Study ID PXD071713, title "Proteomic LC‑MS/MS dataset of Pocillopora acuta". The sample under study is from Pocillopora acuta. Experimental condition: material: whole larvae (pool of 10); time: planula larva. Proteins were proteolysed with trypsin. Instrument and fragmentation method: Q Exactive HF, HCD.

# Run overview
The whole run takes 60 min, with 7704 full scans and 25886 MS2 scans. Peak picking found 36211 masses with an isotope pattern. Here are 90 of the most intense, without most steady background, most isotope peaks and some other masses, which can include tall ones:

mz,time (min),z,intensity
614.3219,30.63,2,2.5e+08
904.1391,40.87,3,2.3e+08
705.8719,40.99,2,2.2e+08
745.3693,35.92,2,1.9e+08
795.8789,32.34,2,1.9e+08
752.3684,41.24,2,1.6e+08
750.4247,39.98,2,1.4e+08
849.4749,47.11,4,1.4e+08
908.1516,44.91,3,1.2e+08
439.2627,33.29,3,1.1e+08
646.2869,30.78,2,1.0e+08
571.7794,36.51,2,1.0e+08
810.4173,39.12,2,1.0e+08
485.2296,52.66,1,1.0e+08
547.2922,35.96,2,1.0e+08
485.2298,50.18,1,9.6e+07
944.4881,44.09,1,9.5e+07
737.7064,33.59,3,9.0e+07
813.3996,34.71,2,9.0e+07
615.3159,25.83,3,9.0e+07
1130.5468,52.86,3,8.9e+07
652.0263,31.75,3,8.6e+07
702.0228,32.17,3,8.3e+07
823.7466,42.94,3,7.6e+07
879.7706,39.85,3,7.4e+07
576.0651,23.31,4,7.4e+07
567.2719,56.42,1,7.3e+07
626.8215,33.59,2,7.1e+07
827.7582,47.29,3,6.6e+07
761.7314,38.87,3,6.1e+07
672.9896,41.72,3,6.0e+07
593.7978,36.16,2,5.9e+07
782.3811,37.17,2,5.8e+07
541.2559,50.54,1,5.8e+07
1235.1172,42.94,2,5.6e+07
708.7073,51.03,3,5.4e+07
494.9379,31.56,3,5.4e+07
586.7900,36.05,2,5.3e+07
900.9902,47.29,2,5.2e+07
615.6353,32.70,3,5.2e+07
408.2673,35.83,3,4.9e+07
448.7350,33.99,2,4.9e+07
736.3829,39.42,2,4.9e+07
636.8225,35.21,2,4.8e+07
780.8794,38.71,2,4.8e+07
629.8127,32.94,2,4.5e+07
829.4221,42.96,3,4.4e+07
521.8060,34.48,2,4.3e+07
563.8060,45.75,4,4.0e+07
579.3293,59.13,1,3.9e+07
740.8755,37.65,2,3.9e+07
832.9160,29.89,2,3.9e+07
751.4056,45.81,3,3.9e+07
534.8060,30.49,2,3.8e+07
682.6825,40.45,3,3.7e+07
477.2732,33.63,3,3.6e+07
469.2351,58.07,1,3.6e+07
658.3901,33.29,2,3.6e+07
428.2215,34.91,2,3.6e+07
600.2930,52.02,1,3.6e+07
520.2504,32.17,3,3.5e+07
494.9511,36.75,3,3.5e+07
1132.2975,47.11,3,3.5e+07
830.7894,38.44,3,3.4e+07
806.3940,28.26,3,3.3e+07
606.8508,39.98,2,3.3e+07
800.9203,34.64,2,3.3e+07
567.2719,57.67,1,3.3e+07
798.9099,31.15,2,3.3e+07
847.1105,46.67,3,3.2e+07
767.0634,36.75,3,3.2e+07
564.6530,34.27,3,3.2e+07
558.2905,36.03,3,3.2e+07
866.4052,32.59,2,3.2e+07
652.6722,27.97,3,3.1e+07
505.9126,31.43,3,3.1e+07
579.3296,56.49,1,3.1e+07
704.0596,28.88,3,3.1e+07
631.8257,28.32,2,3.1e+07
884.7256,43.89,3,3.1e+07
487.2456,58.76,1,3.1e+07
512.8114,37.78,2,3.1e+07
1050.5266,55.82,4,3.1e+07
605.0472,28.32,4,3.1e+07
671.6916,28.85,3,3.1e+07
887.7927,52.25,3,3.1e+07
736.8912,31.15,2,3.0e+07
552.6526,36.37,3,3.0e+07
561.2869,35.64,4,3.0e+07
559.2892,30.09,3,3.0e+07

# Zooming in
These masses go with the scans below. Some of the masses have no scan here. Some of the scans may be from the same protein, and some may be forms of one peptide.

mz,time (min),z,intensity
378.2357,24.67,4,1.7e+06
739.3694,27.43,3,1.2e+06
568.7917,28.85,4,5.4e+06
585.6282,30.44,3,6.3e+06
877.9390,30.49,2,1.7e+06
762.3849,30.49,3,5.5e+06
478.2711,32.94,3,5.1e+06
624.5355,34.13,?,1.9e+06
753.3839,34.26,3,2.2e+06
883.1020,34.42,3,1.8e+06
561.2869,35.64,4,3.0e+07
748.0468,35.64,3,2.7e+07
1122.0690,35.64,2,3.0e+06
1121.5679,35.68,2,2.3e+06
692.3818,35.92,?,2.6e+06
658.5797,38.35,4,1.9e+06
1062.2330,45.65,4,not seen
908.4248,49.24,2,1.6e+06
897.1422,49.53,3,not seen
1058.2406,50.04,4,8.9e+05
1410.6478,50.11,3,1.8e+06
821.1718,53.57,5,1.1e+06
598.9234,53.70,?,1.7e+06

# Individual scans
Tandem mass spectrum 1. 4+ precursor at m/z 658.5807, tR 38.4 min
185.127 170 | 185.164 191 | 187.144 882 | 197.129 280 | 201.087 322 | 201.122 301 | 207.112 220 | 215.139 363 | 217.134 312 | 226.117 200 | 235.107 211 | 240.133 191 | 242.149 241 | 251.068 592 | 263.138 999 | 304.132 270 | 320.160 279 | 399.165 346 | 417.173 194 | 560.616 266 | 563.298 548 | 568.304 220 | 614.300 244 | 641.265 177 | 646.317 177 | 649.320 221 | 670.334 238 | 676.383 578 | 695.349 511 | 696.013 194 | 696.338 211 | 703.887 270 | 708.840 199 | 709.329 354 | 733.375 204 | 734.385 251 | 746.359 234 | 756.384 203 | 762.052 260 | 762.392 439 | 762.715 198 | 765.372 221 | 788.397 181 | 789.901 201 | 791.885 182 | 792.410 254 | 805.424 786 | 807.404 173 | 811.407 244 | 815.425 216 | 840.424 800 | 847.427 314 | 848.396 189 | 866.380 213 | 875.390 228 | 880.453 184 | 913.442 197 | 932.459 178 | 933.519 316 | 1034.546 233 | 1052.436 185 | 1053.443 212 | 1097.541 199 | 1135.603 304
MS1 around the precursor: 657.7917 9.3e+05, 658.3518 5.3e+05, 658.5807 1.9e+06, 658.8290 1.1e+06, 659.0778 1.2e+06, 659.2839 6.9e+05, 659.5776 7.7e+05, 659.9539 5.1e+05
Top hit: EAFSLFDKDGDGTITTKELGTVMR, probability 99%
From: EF-hand domain-containing protein (PMEA_00016023, A0AAU9X3D0, Pocillopora meandrina)
Assigned peaks:
563.298 → y5
676.383 → y6
805.424 → y7
933.519 → y8
1034.546 → y9
1135.603 → y10
568.304 → y10^2+
703.887 → y13^2+
789.901 → y15^2+
847.427 → y16^2+
646.317 → y18^3+
762.052 → y21^3+
201.087 → b2
695.349 → b6
788.397 → y7-NH3
417.173 → b4-H2O
320.160 → a3
762.392 → y21^3+ isotope

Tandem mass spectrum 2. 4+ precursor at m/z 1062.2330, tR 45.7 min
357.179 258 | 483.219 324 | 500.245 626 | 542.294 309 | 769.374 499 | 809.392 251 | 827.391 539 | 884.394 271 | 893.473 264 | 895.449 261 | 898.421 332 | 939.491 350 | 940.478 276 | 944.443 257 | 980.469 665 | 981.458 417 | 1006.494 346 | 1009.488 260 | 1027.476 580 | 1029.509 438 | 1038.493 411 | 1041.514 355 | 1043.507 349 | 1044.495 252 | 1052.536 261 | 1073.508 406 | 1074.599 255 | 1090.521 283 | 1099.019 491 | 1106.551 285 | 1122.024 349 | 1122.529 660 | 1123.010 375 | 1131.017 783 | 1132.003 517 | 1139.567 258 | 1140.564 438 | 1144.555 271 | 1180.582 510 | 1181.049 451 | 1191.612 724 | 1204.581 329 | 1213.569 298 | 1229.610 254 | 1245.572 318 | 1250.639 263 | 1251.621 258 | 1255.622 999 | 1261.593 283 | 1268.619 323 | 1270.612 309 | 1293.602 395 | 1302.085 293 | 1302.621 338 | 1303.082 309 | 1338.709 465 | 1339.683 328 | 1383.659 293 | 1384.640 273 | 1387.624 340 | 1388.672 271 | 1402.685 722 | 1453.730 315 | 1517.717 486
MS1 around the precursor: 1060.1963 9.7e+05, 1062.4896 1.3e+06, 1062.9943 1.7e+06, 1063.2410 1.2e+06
Top hit: SLGQNPTEAELQDM(+15.99)INEVDADGNGTIDFPEFLTMM(+31.99)ARK, probability 20%; alternatively SLGQNPTEAELQDM(+15.99)INEVDADGNGTIDFPEFLTM(+31.99)MARK, probability 20%; alternatively anything else, probability 60%
From: EF-hand domain-containing protein (PMEA_00016023, A0AAU9X3D0, Pocillopora meandrina), if the peptide is right
Assigned peaks (top candidate):
769.374 → y6
1029.509 → y8
1255.622 → y10
1402.685 → y11
1517.717 → y12
980.469 → y17^2+
1073.508 → y19^2+
1131.017 → y20^2+
1302.085 → y23^2+
500.245 → b5
827.391 → b8
898.421 → b9
1027.476 → b10
1140.564 → b11
1268.619 → b12
1383.659 → b13
1122.024 → y20-H2O^2+
1293.602 → y23-NH3^2+
483.219 → b5-NH3
809.392 → b8-H2O
1122.529 → b11-H2O
357.179 → int(LQD)

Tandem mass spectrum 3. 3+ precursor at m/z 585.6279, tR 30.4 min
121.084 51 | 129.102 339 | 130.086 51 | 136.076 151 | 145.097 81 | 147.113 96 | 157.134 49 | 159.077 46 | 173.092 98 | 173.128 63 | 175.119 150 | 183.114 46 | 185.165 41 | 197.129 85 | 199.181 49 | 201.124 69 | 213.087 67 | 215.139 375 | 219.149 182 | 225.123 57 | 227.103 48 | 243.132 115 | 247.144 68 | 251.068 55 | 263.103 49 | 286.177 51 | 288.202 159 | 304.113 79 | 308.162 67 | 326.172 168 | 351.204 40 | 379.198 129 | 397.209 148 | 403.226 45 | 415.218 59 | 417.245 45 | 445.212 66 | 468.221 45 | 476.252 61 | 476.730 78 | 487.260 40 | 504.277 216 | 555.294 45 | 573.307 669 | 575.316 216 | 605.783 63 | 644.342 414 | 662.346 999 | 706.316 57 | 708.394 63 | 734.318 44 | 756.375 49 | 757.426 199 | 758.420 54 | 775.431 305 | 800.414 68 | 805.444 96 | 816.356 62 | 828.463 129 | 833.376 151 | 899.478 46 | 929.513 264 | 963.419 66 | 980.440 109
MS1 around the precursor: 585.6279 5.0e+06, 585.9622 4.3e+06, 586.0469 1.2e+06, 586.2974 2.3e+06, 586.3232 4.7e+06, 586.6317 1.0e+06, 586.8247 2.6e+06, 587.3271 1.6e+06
Top hit: VFDKDGNGFISASELR, probability 99%
From: a variant or close relative of EF-hand domain-containing protein (PMEA_00016023, A0AAU9X3D0, Pocillopora meandrina)
Assigned peaks:
175.119 → y1
288.202 → y2
417.245 → y3
504.277 → y4
575.316 → y5
662.346 → y6
775.431 → y7
247.144 → b2
833.376 → b8
980.440 → b9
644.342 → y6-H2O
757.426 → y7-H2O
816.356 → b8-NH3
963.419 → b9-NH3
219.149 → a2
159.077 → int(SA)
173.128 → int(IS-CO)
183.114 → int(IS-H2O)
201.124 → int(IS)
263.103 → int(FD)
Looks chimeric with: EITALAPPTMK (2+), giving y1 147.113, b2 243.132, y3 379.198, b4 415.218, y4 476.252, y5 573.307, y8 828.463, y9 929.513

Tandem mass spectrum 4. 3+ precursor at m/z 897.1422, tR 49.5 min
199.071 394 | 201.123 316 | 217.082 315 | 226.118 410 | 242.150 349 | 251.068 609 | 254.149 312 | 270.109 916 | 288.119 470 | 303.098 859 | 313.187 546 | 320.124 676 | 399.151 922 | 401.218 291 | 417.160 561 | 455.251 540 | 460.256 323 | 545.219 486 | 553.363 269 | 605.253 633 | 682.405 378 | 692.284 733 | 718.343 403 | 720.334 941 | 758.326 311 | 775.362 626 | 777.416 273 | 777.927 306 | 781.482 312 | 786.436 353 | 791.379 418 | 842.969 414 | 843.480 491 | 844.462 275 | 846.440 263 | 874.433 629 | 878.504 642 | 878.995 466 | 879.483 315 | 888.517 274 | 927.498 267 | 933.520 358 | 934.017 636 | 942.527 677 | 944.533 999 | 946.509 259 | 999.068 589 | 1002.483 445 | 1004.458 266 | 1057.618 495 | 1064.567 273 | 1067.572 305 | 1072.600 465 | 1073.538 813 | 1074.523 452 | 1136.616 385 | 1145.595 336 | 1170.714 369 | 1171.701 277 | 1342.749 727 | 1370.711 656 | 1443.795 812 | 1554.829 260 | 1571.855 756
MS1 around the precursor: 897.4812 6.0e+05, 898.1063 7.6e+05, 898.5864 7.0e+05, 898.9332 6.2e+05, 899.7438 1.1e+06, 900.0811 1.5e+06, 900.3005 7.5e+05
Top hit: unidentified

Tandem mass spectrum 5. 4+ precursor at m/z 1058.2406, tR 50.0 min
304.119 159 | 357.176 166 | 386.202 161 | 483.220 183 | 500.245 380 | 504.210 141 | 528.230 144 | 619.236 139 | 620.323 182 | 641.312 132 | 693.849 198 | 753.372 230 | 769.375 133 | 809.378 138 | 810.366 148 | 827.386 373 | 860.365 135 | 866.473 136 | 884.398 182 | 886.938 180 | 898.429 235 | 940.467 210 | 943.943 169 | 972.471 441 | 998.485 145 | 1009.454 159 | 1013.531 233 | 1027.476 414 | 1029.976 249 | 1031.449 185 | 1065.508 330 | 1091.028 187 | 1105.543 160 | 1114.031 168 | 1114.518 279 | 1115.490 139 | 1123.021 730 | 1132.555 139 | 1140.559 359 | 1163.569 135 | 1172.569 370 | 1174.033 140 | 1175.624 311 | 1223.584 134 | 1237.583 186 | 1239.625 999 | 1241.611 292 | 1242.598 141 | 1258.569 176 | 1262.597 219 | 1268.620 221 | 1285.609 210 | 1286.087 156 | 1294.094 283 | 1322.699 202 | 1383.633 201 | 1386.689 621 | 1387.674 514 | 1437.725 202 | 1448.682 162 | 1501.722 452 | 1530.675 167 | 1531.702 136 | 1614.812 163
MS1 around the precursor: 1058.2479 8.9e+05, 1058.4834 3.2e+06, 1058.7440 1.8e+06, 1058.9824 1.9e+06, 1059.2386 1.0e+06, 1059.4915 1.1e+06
Top hit: SLGQNPTEAELQDM(+15.99)INEVDADGNGTIDFPEFLTM(+15.99)MARK, probability 50%; alternatively SLGQNPTEAELQDM(+15.99)INEVDADGNGTIDFPEFLTMM(+15.99)ARK, probability 45%
From: EF-hand domain-containing protein (PMEA_00016023, A0AAU9X3D0, Pocillopora meandrina)
Assigned peaks (top candidate):
753.372 → y6
866.473 → y7
1013.531 → y8
1239.625 → y10
620.323 → y10^2+
1386.689 → y11
693.849 → y11^2+
1501.722 → y12
1614.812 → y13
886.938 → y15^2+
943.943 → y16^2+
972.471 → y17^2+
1029.976 → y18^2+
1065.508 → y19^2+
1123.021 → y20^2+
1172.569 → y21^2+
1294.094 → y23^2+
386.202 → b4
500.245 → b5
827.386 → b8
898.429 → b9
1027.476 → b10
1140.559 → b11
1268.620 → b12
1383.633 → b13
1530.675 → b14
1175.624 → y10-CH4SO
1322.699 → y11-CH4SO
1437.725 → y12-CH4SO
1114.031 → y20-H2O^2+
1114.518 → y20-NH3^2+
1163.569 → y21-H2O^2+
483.220 → b5-NH3
809.378 → b8-H2O
810.366 → b8-NH3
1009.454 → b10-H2O
357.176 → int(LQD)
504.210 → int(LQDM(+15.99))
528.230 → int(PTEAE)
641.312 → int(PTEAEL)

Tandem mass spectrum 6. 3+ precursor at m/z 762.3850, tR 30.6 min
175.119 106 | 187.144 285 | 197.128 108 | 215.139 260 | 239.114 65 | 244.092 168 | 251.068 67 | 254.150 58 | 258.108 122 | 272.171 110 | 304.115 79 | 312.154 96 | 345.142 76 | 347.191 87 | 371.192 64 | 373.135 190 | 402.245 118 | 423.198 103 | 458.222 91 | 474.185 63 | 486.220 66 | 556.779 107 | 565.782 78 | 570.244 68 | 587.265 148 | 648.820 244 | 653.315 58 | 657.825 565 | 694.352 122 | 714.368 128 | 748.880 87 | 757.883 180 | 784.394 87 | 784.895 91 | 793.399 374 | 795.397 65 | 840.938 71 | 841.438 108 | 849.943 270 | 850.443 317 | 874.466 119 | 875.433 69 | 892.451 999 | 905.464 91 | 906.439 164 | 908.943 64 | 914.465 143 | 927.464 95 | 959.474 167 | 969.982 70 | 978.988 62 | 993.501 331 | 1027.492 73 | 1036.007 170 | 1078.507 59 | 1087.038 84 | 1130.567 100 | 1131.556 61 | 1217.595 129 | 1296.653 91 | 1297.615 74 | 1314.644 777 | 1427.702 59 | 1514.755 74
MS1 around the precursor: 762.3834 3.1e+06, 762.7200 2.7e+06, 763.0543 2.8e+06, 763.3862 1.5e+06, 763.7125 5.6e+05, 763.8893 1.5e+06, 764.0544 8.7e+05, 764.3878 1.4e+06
Top hit: LTDQELASLPSHTPTYEAVGR, probability 99%
From: Prefoldin subunit 1 (pdam_00015593, A0A3M6TE13, Pocillopora damicornis)
Assigned peaks:
175.119 → y1
402.245 → y4
694.352 → y6
795.397 → y7
892.451 → y8
993.501 → y9
1130.567 → y10
565.782 → y10^2+
1217.595 → y11
1314.644 → y12
657.825 → y12^2+
714.368 → y13^2+
1514.755 → y14
757.883 → y14^2+
793.399 → y15^2+
849.943 → y16^2+
914.465 → y17^2+
1036.007 → y19^2+
215.139 → b2
458.222 → b4
587.265 → b5
875.433 → y8-NH3
556.779 → y10-H2O^2+
1297.615 → y12-NH3
648.820 → y12-H2O^2+
748.880 → y14-H2O^2+
784.394 → y15-H2O^2+
784.895 → y15-NH3^2+
840.938 → y16-H2O^2+
841.438 → y16-NH3^2+
905.464 → y17-H2O^2+
969.982 → y18-NH3^2+
197.128 → b2-H2O
312.154 → b3-H2O
570.244 → b5-NH3
187.144 → a2
239.114 → int(HT)
244.092 → int(DQ)
258.108 → int(QE)
345.142 → int(TDQ)
371.192 → int(QEL)
373.135 → int(DQE)
423.198 → int(PSHT)
474.185 → int(TDQE)
486.220 → int(DQEL)
850.443 → y16^2+ isotope

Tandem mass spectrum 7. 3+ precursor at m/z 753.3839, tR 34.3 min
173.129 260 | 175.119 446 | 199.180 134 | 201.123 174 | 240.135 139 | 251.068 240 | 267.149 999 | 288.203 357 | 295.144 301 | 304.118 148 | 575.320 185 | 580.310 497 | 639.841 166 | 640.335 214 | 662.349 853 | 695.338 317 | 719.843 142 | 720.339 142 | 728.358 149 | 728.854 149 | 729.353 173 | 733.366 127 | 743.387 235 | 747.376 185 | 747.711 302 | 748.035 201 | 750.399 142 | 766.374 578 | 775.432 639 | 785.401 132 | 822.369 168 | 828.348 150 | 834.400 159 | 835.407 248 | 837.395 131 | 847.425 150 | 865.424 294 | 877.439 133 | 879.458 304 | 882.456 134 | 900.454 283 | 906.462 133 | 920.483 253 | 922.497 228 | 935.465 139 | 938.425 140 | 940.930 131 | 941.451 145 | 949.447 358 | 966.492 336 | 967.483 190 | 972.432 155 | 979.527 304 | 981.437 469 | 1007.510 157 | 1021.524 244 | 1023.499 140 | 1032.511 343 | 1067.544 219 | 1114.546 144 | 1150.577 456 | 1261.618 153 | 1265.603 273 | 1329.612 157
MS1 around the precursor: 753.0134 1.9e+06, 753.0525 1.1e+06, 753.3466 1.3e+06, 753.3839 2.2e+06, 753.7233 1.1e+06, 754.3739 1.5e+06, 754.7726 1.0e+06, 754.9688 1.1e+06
Compared with scan 3, this peptide measures about 503.27 Da heavier. Shared peaks include that scan's y1, y2, y5, y6 and y7. Shifted by that mass: that scan's b2 to 750.399 (b6 here).
Top hit: EAFRVFDKDGNGFISASELR, probability 90%
From: a variant or close relative of EF-hand domain-containing protein (PMEA_00016023, A0AAU9X3D0, Pocillopora meandrina)
Assigned peaks:
175.119 → y1
288.203 → y2
575.320 → y5
662.349 → y6
775.432 → y7
922.497 → y8
979.527 → y9
1150.577 → y11
1265.603 → y12
750.399 → b6
865.424 → b7
733.366 → b6-NH3
847.425 → b7-H2O
1261.618 → b11-H2O
747.376 → p-H2O^3+
747.711 → p-NH3^3+

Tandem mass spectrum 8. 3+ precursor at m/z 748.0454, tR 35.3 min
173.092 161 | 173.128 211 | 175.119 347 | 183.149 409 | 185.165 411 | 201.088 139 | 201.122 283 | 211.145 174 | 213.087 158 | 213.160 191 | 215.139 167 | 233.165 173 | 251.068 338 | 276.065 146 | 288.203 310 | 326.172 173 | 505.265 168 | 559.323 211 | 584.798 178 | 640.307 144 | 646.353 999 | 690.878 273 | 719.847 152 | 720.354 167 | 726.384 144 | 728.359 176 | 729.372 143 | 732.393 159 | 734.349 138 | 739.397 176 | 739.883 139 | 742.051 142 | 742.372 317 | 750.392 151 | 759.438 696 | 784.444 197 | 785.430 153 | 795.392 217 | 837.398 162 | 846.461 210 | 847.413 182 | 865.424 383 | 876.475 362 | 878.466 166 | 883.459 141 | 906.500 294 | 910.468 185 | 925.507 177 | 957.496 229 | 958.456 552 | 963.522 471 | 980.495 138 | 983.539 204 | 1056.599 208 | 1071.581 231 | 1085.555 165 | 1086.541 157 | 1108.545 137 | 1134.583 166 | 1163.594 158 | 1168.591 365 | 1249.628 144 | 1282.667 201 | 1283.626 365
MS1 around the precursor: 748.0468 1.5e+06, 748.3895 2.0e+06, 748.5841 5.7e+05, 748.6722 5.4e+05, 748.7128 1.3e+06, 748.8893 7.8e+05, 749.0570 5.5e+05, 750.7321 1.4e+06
Top hit: EAFRVFDKDGNGFISAAELR, probability 99%
From: EF-hand domain-containing protein (PMEA_00016023, A0AAU9X3D0, Pocillopora meandrina)
Assigned peaks:
175.119 → y1
288.203 → y2
559.323 → y5
646.353 → y6
759.438 → y7
906.500 → y8
963.522 → y9
1134.583 → y11
1249.628 → y12
201.088 → b2
750.392 → b6
865.424 → b7
1108.545 → b9
640.307 → b11^2+
732.393 → b6-H2O
847.413 → b7-H2O
173.092 → a2
742.051 → p-H2O^3+
742.372 → p-NH3^3+

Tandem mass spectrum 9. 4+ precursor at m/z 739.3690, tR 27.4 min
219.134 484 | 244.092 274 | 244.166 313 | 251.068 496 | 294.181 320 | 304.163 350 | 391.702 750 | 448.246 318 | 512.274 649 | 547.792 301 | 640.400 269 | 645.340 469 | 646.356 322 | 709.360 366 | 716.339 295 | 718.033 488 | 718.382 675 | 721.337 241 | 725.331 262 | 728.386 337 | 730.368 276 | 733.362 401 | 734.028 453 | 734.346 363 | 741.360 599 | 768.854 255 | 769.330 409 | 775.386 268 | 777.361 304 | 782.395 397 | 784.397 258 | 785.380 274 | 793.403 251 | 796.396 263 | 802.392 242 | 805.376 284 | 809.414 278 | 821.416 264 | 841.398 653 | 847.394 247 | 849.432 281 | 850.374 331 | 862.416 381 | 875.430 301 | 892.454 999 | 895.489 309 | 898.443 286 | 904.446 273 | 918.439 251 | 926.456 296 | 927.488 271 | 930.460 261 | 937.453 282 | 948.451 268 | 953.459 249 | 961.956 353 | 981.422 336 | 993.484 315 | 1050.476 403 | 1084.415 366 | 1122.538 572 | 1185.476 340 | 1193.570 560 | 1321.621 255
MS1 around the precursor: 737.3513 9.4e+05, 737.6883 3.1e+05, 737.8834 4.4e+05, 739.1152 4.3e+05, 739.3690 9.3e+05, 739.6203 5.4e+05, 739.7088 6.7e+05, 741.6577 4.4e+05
Top hit: NMAHSKLTDQELASLPSHTPTYEAVGR via the M+1 peak, probability 50%; alternatively anything else, probability 50%
From: Prefoldin subunit 1 (pdam_00015593, A0A3M6TE13, Pocillopora damicornis), if the peptide is right
Assigned peaks:
892.454 → y8
993.484 → y9
793.403 → y15^2+
782.395 → b7
391.702 → b7^2+
875.430 → y8-NH3
784.397 → y15-H2O^2+

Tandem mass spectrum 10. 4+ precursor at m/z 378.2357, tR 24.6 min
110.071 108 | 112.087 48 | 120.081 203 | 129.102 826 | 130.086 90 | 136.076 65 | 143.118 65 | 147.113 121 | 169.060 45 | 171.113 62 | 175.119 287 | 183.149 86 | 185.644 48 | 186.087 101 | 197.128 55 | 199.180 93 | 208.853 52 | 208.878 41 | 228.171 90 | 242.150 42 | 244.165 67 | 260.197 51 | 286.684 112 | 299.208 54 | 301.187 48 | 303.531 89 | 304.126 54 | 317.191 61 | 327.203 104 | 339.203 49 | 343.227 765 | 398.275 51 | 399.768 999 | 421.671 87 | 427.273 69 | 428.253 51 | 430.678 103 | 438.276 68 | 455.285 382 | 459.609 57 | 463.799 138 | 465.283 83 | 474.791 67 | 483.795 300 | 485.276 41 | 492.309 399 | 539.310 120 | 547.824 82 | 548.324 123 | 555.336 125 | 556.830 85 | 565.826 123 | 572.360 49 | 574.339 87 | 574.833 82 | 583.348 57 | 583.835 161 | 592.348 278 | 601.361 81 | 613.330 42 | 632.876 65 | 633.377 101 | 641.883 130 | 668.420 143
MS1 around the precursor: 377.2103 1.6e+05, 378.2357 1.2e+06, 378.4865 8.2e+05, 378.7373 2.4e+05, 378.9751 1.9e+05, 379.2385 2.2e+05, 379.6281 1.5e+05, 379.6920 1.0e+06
Top hit: VKVAEGQILQLRR, probability 99%
From: Prefoldin subunit 1 (pdam_00015593, A0A3M6TE13, Pocillopora damicornis)
Assigned peaks:
175.119 → y1
572.360 → y4
286.684 → y4^2+
343.227 → y5^2+
399.768 → y6^2+
463.799 → y7^2+
492.309 → y8^2+
556.830 → y9^2+
592.348 → y10^2+
641.883 → y11^2+
428.253 → y11^3+
228.171 → b2
398.275 → b4
427.273 → y3-NH3
555.336 → y4-NH3
455.285 → y7-NH3^2+
483.795 → y8-NH3^2+
547.824 → y9-H2O^2+
583.348 → y10-H2O^2+
583.835 → y10-NH3^2+
632.876 → y11-H2O^2+
143.118 → int(VA-CO)
171.113 → int(VA)
186.087 → int(GQ)
242.150 → int(QI)
299.208 → int(KVA)
112.087 → Imm-R-NH3

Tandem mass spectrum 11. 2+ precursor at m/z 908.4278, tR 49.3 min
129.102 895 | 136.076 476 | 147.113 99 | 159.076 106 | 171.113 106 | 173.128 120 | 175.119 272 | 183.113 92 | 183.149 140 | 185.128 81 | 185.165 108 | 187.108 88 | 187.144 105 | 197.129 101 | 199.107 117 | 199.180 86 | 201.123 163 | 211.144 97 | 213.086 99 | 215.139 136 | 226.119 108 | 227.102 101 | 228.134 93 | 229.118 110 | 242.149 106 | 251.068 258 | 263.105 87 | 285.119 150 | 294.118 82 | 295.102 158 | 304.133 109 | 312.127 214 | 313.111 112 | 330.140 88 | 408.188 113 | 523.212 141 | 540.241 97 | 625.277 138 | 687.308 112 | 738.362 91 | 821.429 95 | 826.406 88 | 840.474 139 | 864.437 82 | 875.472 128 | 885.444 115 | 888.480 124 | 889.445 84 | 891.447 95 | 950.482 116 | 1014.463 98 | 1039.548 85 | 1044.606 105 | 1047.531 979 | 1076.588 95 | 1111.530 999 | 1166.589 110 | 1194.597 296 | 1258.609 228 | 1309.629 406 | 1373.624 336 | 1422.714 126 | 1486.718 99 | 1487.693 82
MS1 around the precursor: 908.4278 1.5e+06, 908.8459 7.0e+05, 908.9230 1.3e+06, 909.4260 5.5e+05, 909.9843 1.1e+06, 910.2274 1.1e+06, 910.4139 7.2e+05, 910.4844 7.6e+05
Top hit: GNGTIDFPEFLTM(+15.99)MAR, probability 50%; alternatively GNGTIDFPEFLTMM(+15.99)AR, probability 45%
From: EF-hand domain-containing protein (PMEA_00016023, A0AAU9X3D0, Pocillopora meandrina)
Assigned peaks (top candidate):
175.119 → y1
625.277 → y5
738.362 → y6
885.444 → y7
1014.463 → y8
1111.530 → y9
1258.609 → y10
1373.624 → y11
687.308 → y11^2+
1486.718 → y12
330.140 → b4
821.429 → y7-CH4SO
950.482 → y8-CH4SO
1047.531 → y9-CH4SO
1194.597 → y10-CH4SO
1309.629 → y11-CH4SO
1422.714 → y12-CH4SO
312.127 → b4-H2O
313.111 → b4-NH3
540.241 → b6-H2O

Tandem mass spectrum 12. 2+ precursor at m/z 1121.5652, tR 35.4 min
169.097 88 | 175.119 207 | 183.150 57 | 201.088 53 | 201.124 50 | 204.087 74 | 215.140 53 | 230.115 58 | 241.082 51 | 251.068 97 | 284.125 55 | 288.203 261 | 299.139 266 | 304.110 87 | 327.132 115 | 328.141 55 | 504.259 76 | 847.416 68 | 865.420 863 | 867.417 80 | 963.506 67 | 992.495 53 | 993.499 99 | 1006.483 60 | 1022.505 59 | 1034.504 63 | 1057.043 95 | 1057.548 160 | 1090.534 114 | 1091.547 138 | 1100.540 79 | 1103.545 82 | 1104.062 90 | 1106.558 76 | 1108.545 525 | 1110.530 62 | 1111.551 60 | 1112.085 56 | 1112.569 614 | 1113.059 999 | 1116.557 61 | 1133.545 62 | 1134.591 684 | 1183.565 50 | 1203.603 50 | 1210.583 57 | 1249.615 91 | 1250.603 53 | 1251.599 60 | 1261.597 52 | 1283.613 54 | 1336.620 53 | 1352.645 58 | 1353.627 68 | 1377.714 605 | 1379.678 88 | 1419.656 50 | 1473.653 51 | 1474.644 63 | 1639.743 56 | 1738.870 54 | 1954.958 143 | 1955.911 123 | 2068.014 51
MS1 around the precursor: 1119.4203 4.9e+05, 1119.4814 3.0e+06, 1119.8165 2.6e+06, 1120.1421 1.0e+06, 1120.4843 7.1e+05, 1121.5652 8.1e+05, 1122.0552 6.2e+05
Same neutral mass as scan 8, at another charge and at about the same time. The peaks in common include that scan's b2, b7, b9, y1, y2, y11 and y12.
Top hit: EAFRVFDKDGNGFISAAELR, probability 90%
From: EF-hand domain-containing protein (PMEA_00016023, A0AAU9X3D0, Pocillopora meandrina)
Assigned peaks:
175.119 → y1
288.203 → y2
1134.591 → y11
1249.615 → y12
1377.714 → y13
1738.870 → y16
1057.043 → y19^2+
201.088 → b2
504.259 → b4
865.420 → b7
1108.545 → b9
1336.620 → b12
2068.014 → b19
1034.504 → b19^2+
847.416 → b7-H2O
1090.534 → b9-H2O
1261.597 → b11-H2O
1112.569 → p-H2O^2+
1113.059 → p-NH3^2+
201.124 → int(IS)
230.115 → int(SAA)
1057.548 → y19^2+ isotope

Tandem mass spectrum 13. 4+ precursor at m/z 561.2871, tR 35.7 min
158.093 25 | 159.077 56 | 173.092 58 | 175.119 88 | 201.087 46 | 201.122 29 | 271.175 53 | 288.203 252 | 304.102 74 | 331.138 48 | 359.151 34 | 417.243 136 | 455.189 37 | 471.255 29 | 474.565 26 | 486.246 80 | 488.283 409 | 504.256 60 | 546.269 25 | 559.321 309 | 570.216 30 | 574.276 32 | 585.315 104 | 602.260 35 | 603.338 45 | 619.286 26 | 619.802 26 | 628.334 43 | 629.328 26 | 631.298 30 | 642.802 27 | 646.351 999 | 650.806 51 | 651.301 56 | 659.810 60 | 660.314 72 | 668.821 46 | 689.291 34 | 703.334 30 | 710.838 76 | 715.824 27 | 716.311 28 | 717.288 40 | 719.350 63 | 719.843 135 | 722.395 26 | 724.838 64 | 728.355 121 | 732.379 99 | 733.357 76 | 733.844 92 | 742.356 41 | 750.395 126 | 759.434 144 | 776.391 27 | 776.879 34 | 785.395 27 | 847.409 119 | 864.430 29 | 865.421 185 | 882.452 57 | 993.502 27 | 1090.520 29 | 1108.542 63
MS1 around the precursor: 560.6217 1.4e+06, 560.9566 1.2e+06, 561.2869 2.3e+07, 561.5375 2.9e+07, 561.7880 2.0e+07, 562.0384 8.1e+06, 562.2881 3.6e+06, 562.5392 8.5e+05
Same neutral mass as scan 12, at another charge and at about the same time. Recurring here: scan 12's b2, b4, b7, b9, y1 and y2.
Top hit: EAFRVFDKDGNGFISAAELR, probability 99%
From: EF-hand domain-containing protein (PMEA_00016023, A0AAU9X3D0, Pocillopora meandrina)
Assigned peaks:
175.119 → y1
288.203 → y2
417.243 → y3
488.283 → y4
559.321 → y5
646.351 → y6
759.434 → y7
201.087 → b2
504.256 → b4
750.395 → b6
865.421 → b7
1108.542 → b9
668.821 → b12^2+
742.356 → b13^2+
158.093 → y1-NH3
271.175 → y2-NH3
471.255 → y4-NH3
628.334 → y6-H2O
629.328 → y6-NH3
486.246 → b4-H2O
585.315 → b5-H2O
732.379 → b6-H2O
847.409 → b7-H2O
1090.520 → b9-H2O
574.276 → b10-H2O^2+
631.298 → b11-H2O^2+
659.810 → b12-H2O^2+
733.844 → b13-NH3^2+
173.092 → a2
722.395 → a6
159.077 → int(SA)
201.122 → int(IS)
660.314 → b12-H2O^2+ isotope

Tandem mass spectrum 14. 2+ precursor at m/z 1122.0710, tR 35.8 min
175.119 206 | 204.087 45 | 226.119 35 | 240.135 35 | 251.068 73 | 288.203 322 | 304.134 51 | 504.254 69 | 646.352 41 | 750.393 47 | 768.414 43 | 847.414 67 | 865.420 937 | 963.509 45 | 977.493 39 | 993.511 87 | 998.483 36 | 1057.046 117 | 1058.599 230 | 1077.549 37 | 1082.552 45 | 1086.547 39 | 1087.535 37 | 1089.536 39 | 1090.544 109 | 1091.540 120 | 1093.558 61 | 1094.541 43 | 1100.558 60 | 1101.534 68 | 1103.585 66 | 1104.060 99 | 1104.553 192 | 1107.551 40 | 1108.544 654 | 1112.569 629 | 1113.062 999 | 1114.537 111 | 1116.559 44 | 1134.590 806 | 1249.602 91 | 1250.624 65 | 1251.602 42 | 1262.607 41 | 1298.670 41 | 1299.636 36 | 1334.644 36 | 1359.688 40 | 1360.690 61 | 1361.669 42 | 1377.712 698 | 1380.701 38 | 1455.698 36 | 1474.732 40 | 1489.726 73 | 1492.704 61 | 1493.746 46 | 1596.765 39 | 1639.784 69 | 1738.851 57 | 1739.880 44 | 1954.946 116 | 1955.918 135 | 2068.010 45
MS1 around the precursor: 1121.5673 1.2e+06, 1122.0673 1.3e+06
Top hit: EAFRVFDKDGNGFISAAELR via the M+1 peak, probability 99%
From: EF-hand domain-containing protein (PMEA_00016023, A0AAU9X3D0, Pocillopora meandrina)
Assigned peaks:
175.119 → y1
288.203 → y2
646.352 → y6
1134.590 → y11
1249.602 → y12
1377.712 → y13
1057.046 → y19^2+
504.254 → b4
750.393 → b6
865.420 → b7
993.511 → b8
1108.544 → b9
1596.765 → b14
1954.946 → b18
2068.010 → b19
1359.688 → y13-H2O
1360.690 → y13-NH3
1474.732 → y14-H2O
847.414 → b7-H2O
1090.544 → b9-H2O
1112.569 → p-H2O^2+
1113.062 → p-NH3^2+
1091.540 → b9-H2O isotope

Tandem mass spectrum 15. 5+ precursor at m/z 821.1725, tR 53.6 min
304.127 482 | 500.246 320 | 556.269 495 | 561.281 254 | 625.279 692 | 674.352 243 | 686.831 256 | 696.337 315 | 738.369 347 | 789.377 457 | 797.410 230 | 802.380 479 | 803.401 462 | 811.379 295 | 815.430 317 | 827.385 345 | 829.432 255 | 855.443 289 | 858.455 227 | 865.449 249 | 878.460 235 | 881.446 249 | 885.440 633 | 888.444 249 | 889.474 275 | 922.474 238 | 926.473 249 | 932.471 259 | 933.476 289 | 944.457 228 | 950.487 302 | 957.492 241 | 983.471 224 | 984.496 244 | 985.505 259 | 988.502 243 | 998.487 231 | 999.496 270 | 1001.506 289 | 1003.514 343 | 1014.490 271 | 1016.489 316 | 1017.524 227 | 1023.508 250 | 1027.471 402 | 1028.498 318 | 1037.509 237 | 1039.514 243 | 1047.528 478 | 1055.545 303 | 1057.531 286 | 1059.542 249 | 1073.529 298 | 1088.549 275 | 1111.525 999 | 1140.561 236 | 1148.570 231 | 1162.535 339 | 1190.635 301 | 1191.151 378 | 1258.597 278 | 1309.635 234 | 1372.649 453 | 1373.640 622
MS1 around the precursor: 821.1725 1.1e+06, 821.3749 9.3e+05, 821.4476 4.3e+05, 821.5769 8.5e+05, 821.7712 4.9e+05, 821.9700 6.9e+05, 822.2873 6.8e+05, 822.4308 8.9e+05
Top hit: SLGQNPTEAELQDM(+15.99)INEVDADGNGTIDFPEFLTM(+15.99)MAR, probability 50%; alternatively SLGQNPTEAELQDM(+15.99)INEVDADGNGTIDFPEFLTMM(+15.99)AR, probability 40%
From: EF-hand domain-containing protein (PMEA_00016023, A0AAU9X3D0, Pocillopora meandrina)
Assigned peaks (top candidate):
625.279 → y5
738.369 → y6
885.440 → y7
1014.490 → y8
1111.525 → y9
556.269 → y9^2+
1258.597 → y10
1373.640 → y11
500.246 → b5
827.385 → b8
1027.471 → b10
1140.561 → b11
561.281 → y5-CH4SO
1047.528 → y9-CH4SO
1309.635 → y11-CH4SO

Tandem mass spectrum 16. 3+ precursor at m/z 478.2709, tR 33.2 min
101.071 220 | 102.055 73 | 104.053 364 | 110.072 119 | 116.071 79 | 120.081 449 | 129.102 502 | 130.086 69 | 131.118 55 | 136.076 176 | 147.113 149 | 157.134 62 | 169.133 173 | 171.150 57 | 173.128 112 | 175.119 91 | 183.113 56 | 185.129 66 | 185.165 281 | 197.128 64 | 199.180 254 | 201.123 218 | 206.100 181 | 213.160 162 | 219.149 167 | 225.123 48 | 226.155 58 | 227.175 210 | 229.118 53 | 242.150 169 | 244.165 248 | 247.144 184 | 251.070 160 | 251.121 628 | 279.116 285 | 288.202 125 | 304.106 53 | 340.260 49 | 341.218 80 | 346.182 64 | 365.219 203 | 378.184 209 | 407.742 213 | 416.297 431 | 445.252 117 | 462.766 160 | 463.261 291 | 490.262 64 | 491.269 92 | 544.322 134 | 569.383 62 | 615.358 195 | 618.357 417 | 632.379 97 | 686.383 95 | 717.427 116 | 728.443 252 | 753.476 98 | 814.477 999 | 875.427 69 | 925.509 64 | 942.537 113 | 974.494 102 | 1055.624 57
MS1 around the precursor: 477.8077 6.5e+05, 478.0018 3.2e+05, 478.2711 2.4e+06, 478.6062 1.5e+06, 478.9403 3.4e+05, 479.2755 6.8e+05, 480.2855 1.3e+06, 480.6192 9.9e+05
Top hit: MFVLQPVSDIRK, probability 99%
From: Prefoldin subunit 1 (pdam_00015593, A0A3M6TE13, Pocillopora damicornis)
Assigned peaks:
147.113 → y1
416.297 → y3
618.357 → y5
717.427 → y6
814.477 → y7
407.742 → y7^2+
942.537 → y8
1055.624 → y9
279.116 → b2
378.184 → b3
491.269 → b4
129.102 → y1-H2O
130.086 → y1-NH3
925.509 → y8-NH3
462.766 → y8-H2O^2+
463.261 → y8-NH3^2+
251.121 → a2
169.133 → int(PV-CO)
185.165 → int(VL-CO)
197.128 → int(PV)
201.123 → int(DI-CO)
213.160 → int(VL)
219.149 → int(FV-CO)
229.118 → int(DI)
242.150 → int(LQ)
247.144 → int(FV)
341.218 → int(VLQ)
101.071 → Imm-Q
104.053 → Imm-M
120.081 → Imm-F

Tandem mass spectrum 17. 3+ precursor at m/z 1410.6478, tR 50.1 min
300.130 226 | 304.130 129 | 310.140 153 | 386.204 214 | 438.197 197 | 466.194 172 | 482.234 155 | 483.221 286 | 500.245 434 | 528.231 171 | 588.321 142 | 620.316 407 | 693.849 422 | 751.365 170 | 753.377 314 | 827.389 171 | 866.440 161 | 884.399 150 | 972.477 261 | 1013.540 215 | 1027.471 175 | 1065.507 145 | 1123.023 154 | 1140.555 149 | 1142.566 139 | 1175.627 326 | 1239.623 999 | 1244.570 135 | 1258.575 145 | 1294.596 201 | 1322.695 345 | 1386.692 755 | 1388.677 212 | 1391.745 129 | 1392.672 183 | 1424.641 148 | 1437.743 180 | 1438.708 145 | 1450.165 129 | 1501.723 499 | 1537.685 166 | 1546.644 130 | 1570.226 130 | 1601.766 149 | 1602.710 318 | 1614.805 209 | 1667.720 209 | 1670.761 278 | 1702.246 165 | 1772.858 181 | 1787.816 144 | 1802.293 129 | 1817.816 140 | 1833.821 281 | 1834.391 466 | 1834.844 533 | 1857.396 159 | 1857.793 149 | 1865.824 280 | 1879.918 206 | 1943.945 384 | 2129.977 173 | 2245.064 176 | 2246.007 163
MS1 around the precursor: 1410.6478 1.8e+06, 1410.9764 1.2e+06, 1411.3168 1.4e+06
Top hit: SLGQNPTEAELQDM(+15.99)INEVDADGNGTIDFPEFLTMM(+15.99)ARK, probability 45%; alternatively SLGQNPTEAELQDM(+15.99)INEVDADGNGTIDFPEFLTM(+15.99)MARK, probability 45%
From: EF-hand domain-containing protein (PMEA_00016023, A0AAU9X3D0, Pocillopora meandrina)
Assigned peaks (top candidate):
753.377 → y6
1013.540 → y8
1142.566 → y9
1239.623 → y10
620.316 → y10^2+
1386.692 → y11
693.849 → y11^2+
1501.723 → y12
751.365 → y12^2+
1614.805 → y13
1772.858 → y15
1943.945 → y17
972.477 → y17^2+
2129.977 → y19
1065.507 → y19^2+
1123.023 → y20^2+
386.204 → b4
500.245 → b5
827.389 → b8
1027.471 → b10
1140.555 → b11
1175.627 → y10-CH4SO
1322.695 → y11-CH4SO
482.234 → b5-H2O
483.221 → b5-NH3
300.130 → int(GQN)
528.231 → int(PTEAE)

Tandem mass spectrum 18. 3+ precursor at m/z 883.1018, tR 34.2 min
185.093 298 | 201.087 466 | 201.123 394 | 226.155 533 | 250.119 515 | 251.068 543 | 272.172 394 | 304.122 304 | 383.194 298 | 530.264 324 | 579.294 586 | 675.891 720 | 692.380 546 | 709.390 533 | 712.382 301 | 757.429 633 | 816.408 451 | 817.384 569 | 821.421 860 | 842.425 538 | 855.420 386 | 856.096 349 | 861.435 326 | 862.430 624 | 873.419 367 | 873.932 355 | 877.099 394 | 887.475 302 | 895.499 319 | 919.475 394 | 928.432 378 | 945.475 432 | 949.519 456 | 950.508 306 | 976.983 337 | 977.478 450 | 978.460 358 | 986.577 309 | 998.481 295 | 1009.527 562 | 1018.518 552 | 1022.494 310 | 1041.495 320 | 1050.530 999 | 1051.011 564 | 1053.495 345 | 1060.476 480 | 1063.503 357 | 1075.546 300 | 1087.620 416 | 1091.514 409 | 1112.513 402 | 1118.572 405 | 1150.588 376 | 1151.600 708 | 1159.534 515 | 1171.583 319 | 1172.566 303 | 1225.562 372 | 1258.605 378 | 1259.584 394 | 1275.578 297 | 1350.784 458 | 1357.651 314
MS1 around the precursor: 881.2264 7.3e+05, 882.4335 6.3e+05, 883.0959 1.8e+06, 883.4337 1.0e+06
Relative to scan 1, the neutral mass is about 15.99 Da heavier. Shared peaks include scan 1's b2. Moved by the same mass: that scan's y5 to 579.294, y6 to 692.380, y7 to 821.421, y8 to 949.519, y10 to 1151.600.
Top hit: EAFSLFDKDGDGTITTKELGTVM(+15.99)R, probability 99%
From: EF-hand domain-containing protein (PMEA_00016023, A0AAU9X3D0, Pocillopora meandrina)
Assigned peaks:
579.294 → y5
692.380 → y6
821.421 → y7
949.519 → y8
1151.600 → y10
855.420 → y16^2+
919.475 → y17^2+
976.983 → y18^2+
1050.530 → y19^2+
1150.588 → y21^2+
816.408 → y22^3+
201.087 → b2
1053.495 → b9
978.460 → b18^2+
1063.503 → b20^2+
1087.620 → y10-CH4SO
887.475 → y17-CH4SO^2+
1018.518 → y19-CH4SO^2+
1041.495 → y19-H2O^2+
530.264 → b5-H2O
877.099 → p-H2O^3+
977.478 → y18^2+ isotope

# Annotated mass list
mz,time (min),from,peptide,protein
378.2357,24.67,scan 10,VKVAEGQILQLRR,Prefoldin subunit 1 (A0A3M6TE13)
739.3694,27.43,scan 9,NMAHSKLTDQELASLPSHTPTYEAVGR via the M+1 peak (only a guess),"Prefoldin subunit 1 (A0A3M6TE13), if the peptide is right"
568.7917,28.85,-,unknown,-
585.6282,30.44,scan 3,VFDKDGNGFISASELR,a variant or close relative of EF-hand domain-containing protein (A0AAU9X3D0)
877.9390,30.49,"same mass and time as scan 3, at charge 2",VFDKDGNGFISASELR,a variant or close relative of EF-hand domain-containing protein (A0AAU9X3D0)
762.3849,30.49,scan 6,LTDQELASLPSHTPTYEAVGR,Prefoldin subunit 1 (A0A3M6TE13)
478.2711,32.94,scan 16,MFVLQPVSDIRK,Prefoldin subunit 1 (A0A3M6TE13)
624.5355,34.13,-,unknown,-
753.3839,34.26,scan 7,EAFRVFDKDGNGFISASELR,a variant or close relative of EF-hand domain-containing protein (A0AAU9X3D0)
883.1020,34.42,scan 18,EAFSLFDKDGDGTITTKELGTVM(+15.99)R,EF-hand domain-containing protein (A0AAU9X3D0)
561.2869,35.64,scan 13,EAFRVFDKDGNGFISAAELR,EF-hand domain-containing protein (A0AAU9X3D0)
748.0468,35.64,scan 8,EAFRVFDKDGNGFISAAELR,EF-hand domain-containing protein (A0AAU9X3D0)
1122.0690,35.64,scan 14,EAFRVFDKDGNGFISAAELR via the M+1 peak,EF-hand domain-containing protein (A0AAU9X3D0)
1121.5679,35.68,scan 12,EAFRVFDKDGNGFISAAELR,EF-hand domain-containing protein (A0AAU9X3D0)
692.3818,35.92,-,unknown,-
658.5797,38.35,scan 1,EAFSLFDKDGDGTITTKELGTVMR,EF-hand domain-containing protein (A0AAU9X3D0)
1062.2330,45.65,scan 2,SLGQNPTEAELQDM(+15.99)INEVDADGNGTIDFPEFLTMM(+31.99)ARK (only a guess),"EF-hand domain-containing protein (A0AAU9X3D0), if the peptide is right"
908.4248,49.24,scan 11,GNGTIDFPEFLTM(+15.99)MAR (site uncertain),EF-hand domain-containing protein (A0AAU9X3D0)
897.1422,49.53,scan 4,unknown,-
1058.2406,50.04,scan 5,SLGQNPTEAELQDM(+15.99)INEVDADGNGTIDFPEFLTM(+15.99)MARK (site uncertain),EF-hand domain-containing protein (A0AAU9X3D0)
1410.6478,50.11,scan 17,SLGQNPTEAELQDM(+15.99)INEVDADGNGTIDFPEFLTMM(+15.99)ARK (site uncertain),EF-hand domain-containing protein (A0AAU9X3D0)
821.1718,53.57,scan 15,SLGQNPTEAELQDM(+15.99)INEVDADGNGTIDFPEFLTM(+15.99)MAR (site uncertain),EF-hand domain-containing protein (A0AAU9X3D0)
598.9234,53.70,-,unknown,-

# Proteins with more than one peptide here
- Scans 1, 3, 5, 7, 8, 11, 12, 13, 14, 15, 17 and 18: 7 peptides of EF-hand domain-containing protein (PMEA_00016023, A0AAU9X3D0, Pocillopora meandrina) or of its close relatives. Scan 2 may belong here too.
- Scans 6, 10 and 16: 3 peptides of Prefoldin subunit 1 (pdam_00015593, A0A3M6TE13, Pocillopora damicornis). These scans cover residues 27-39 and 46-78 of its 121 residues. Scan 9 may belong here too.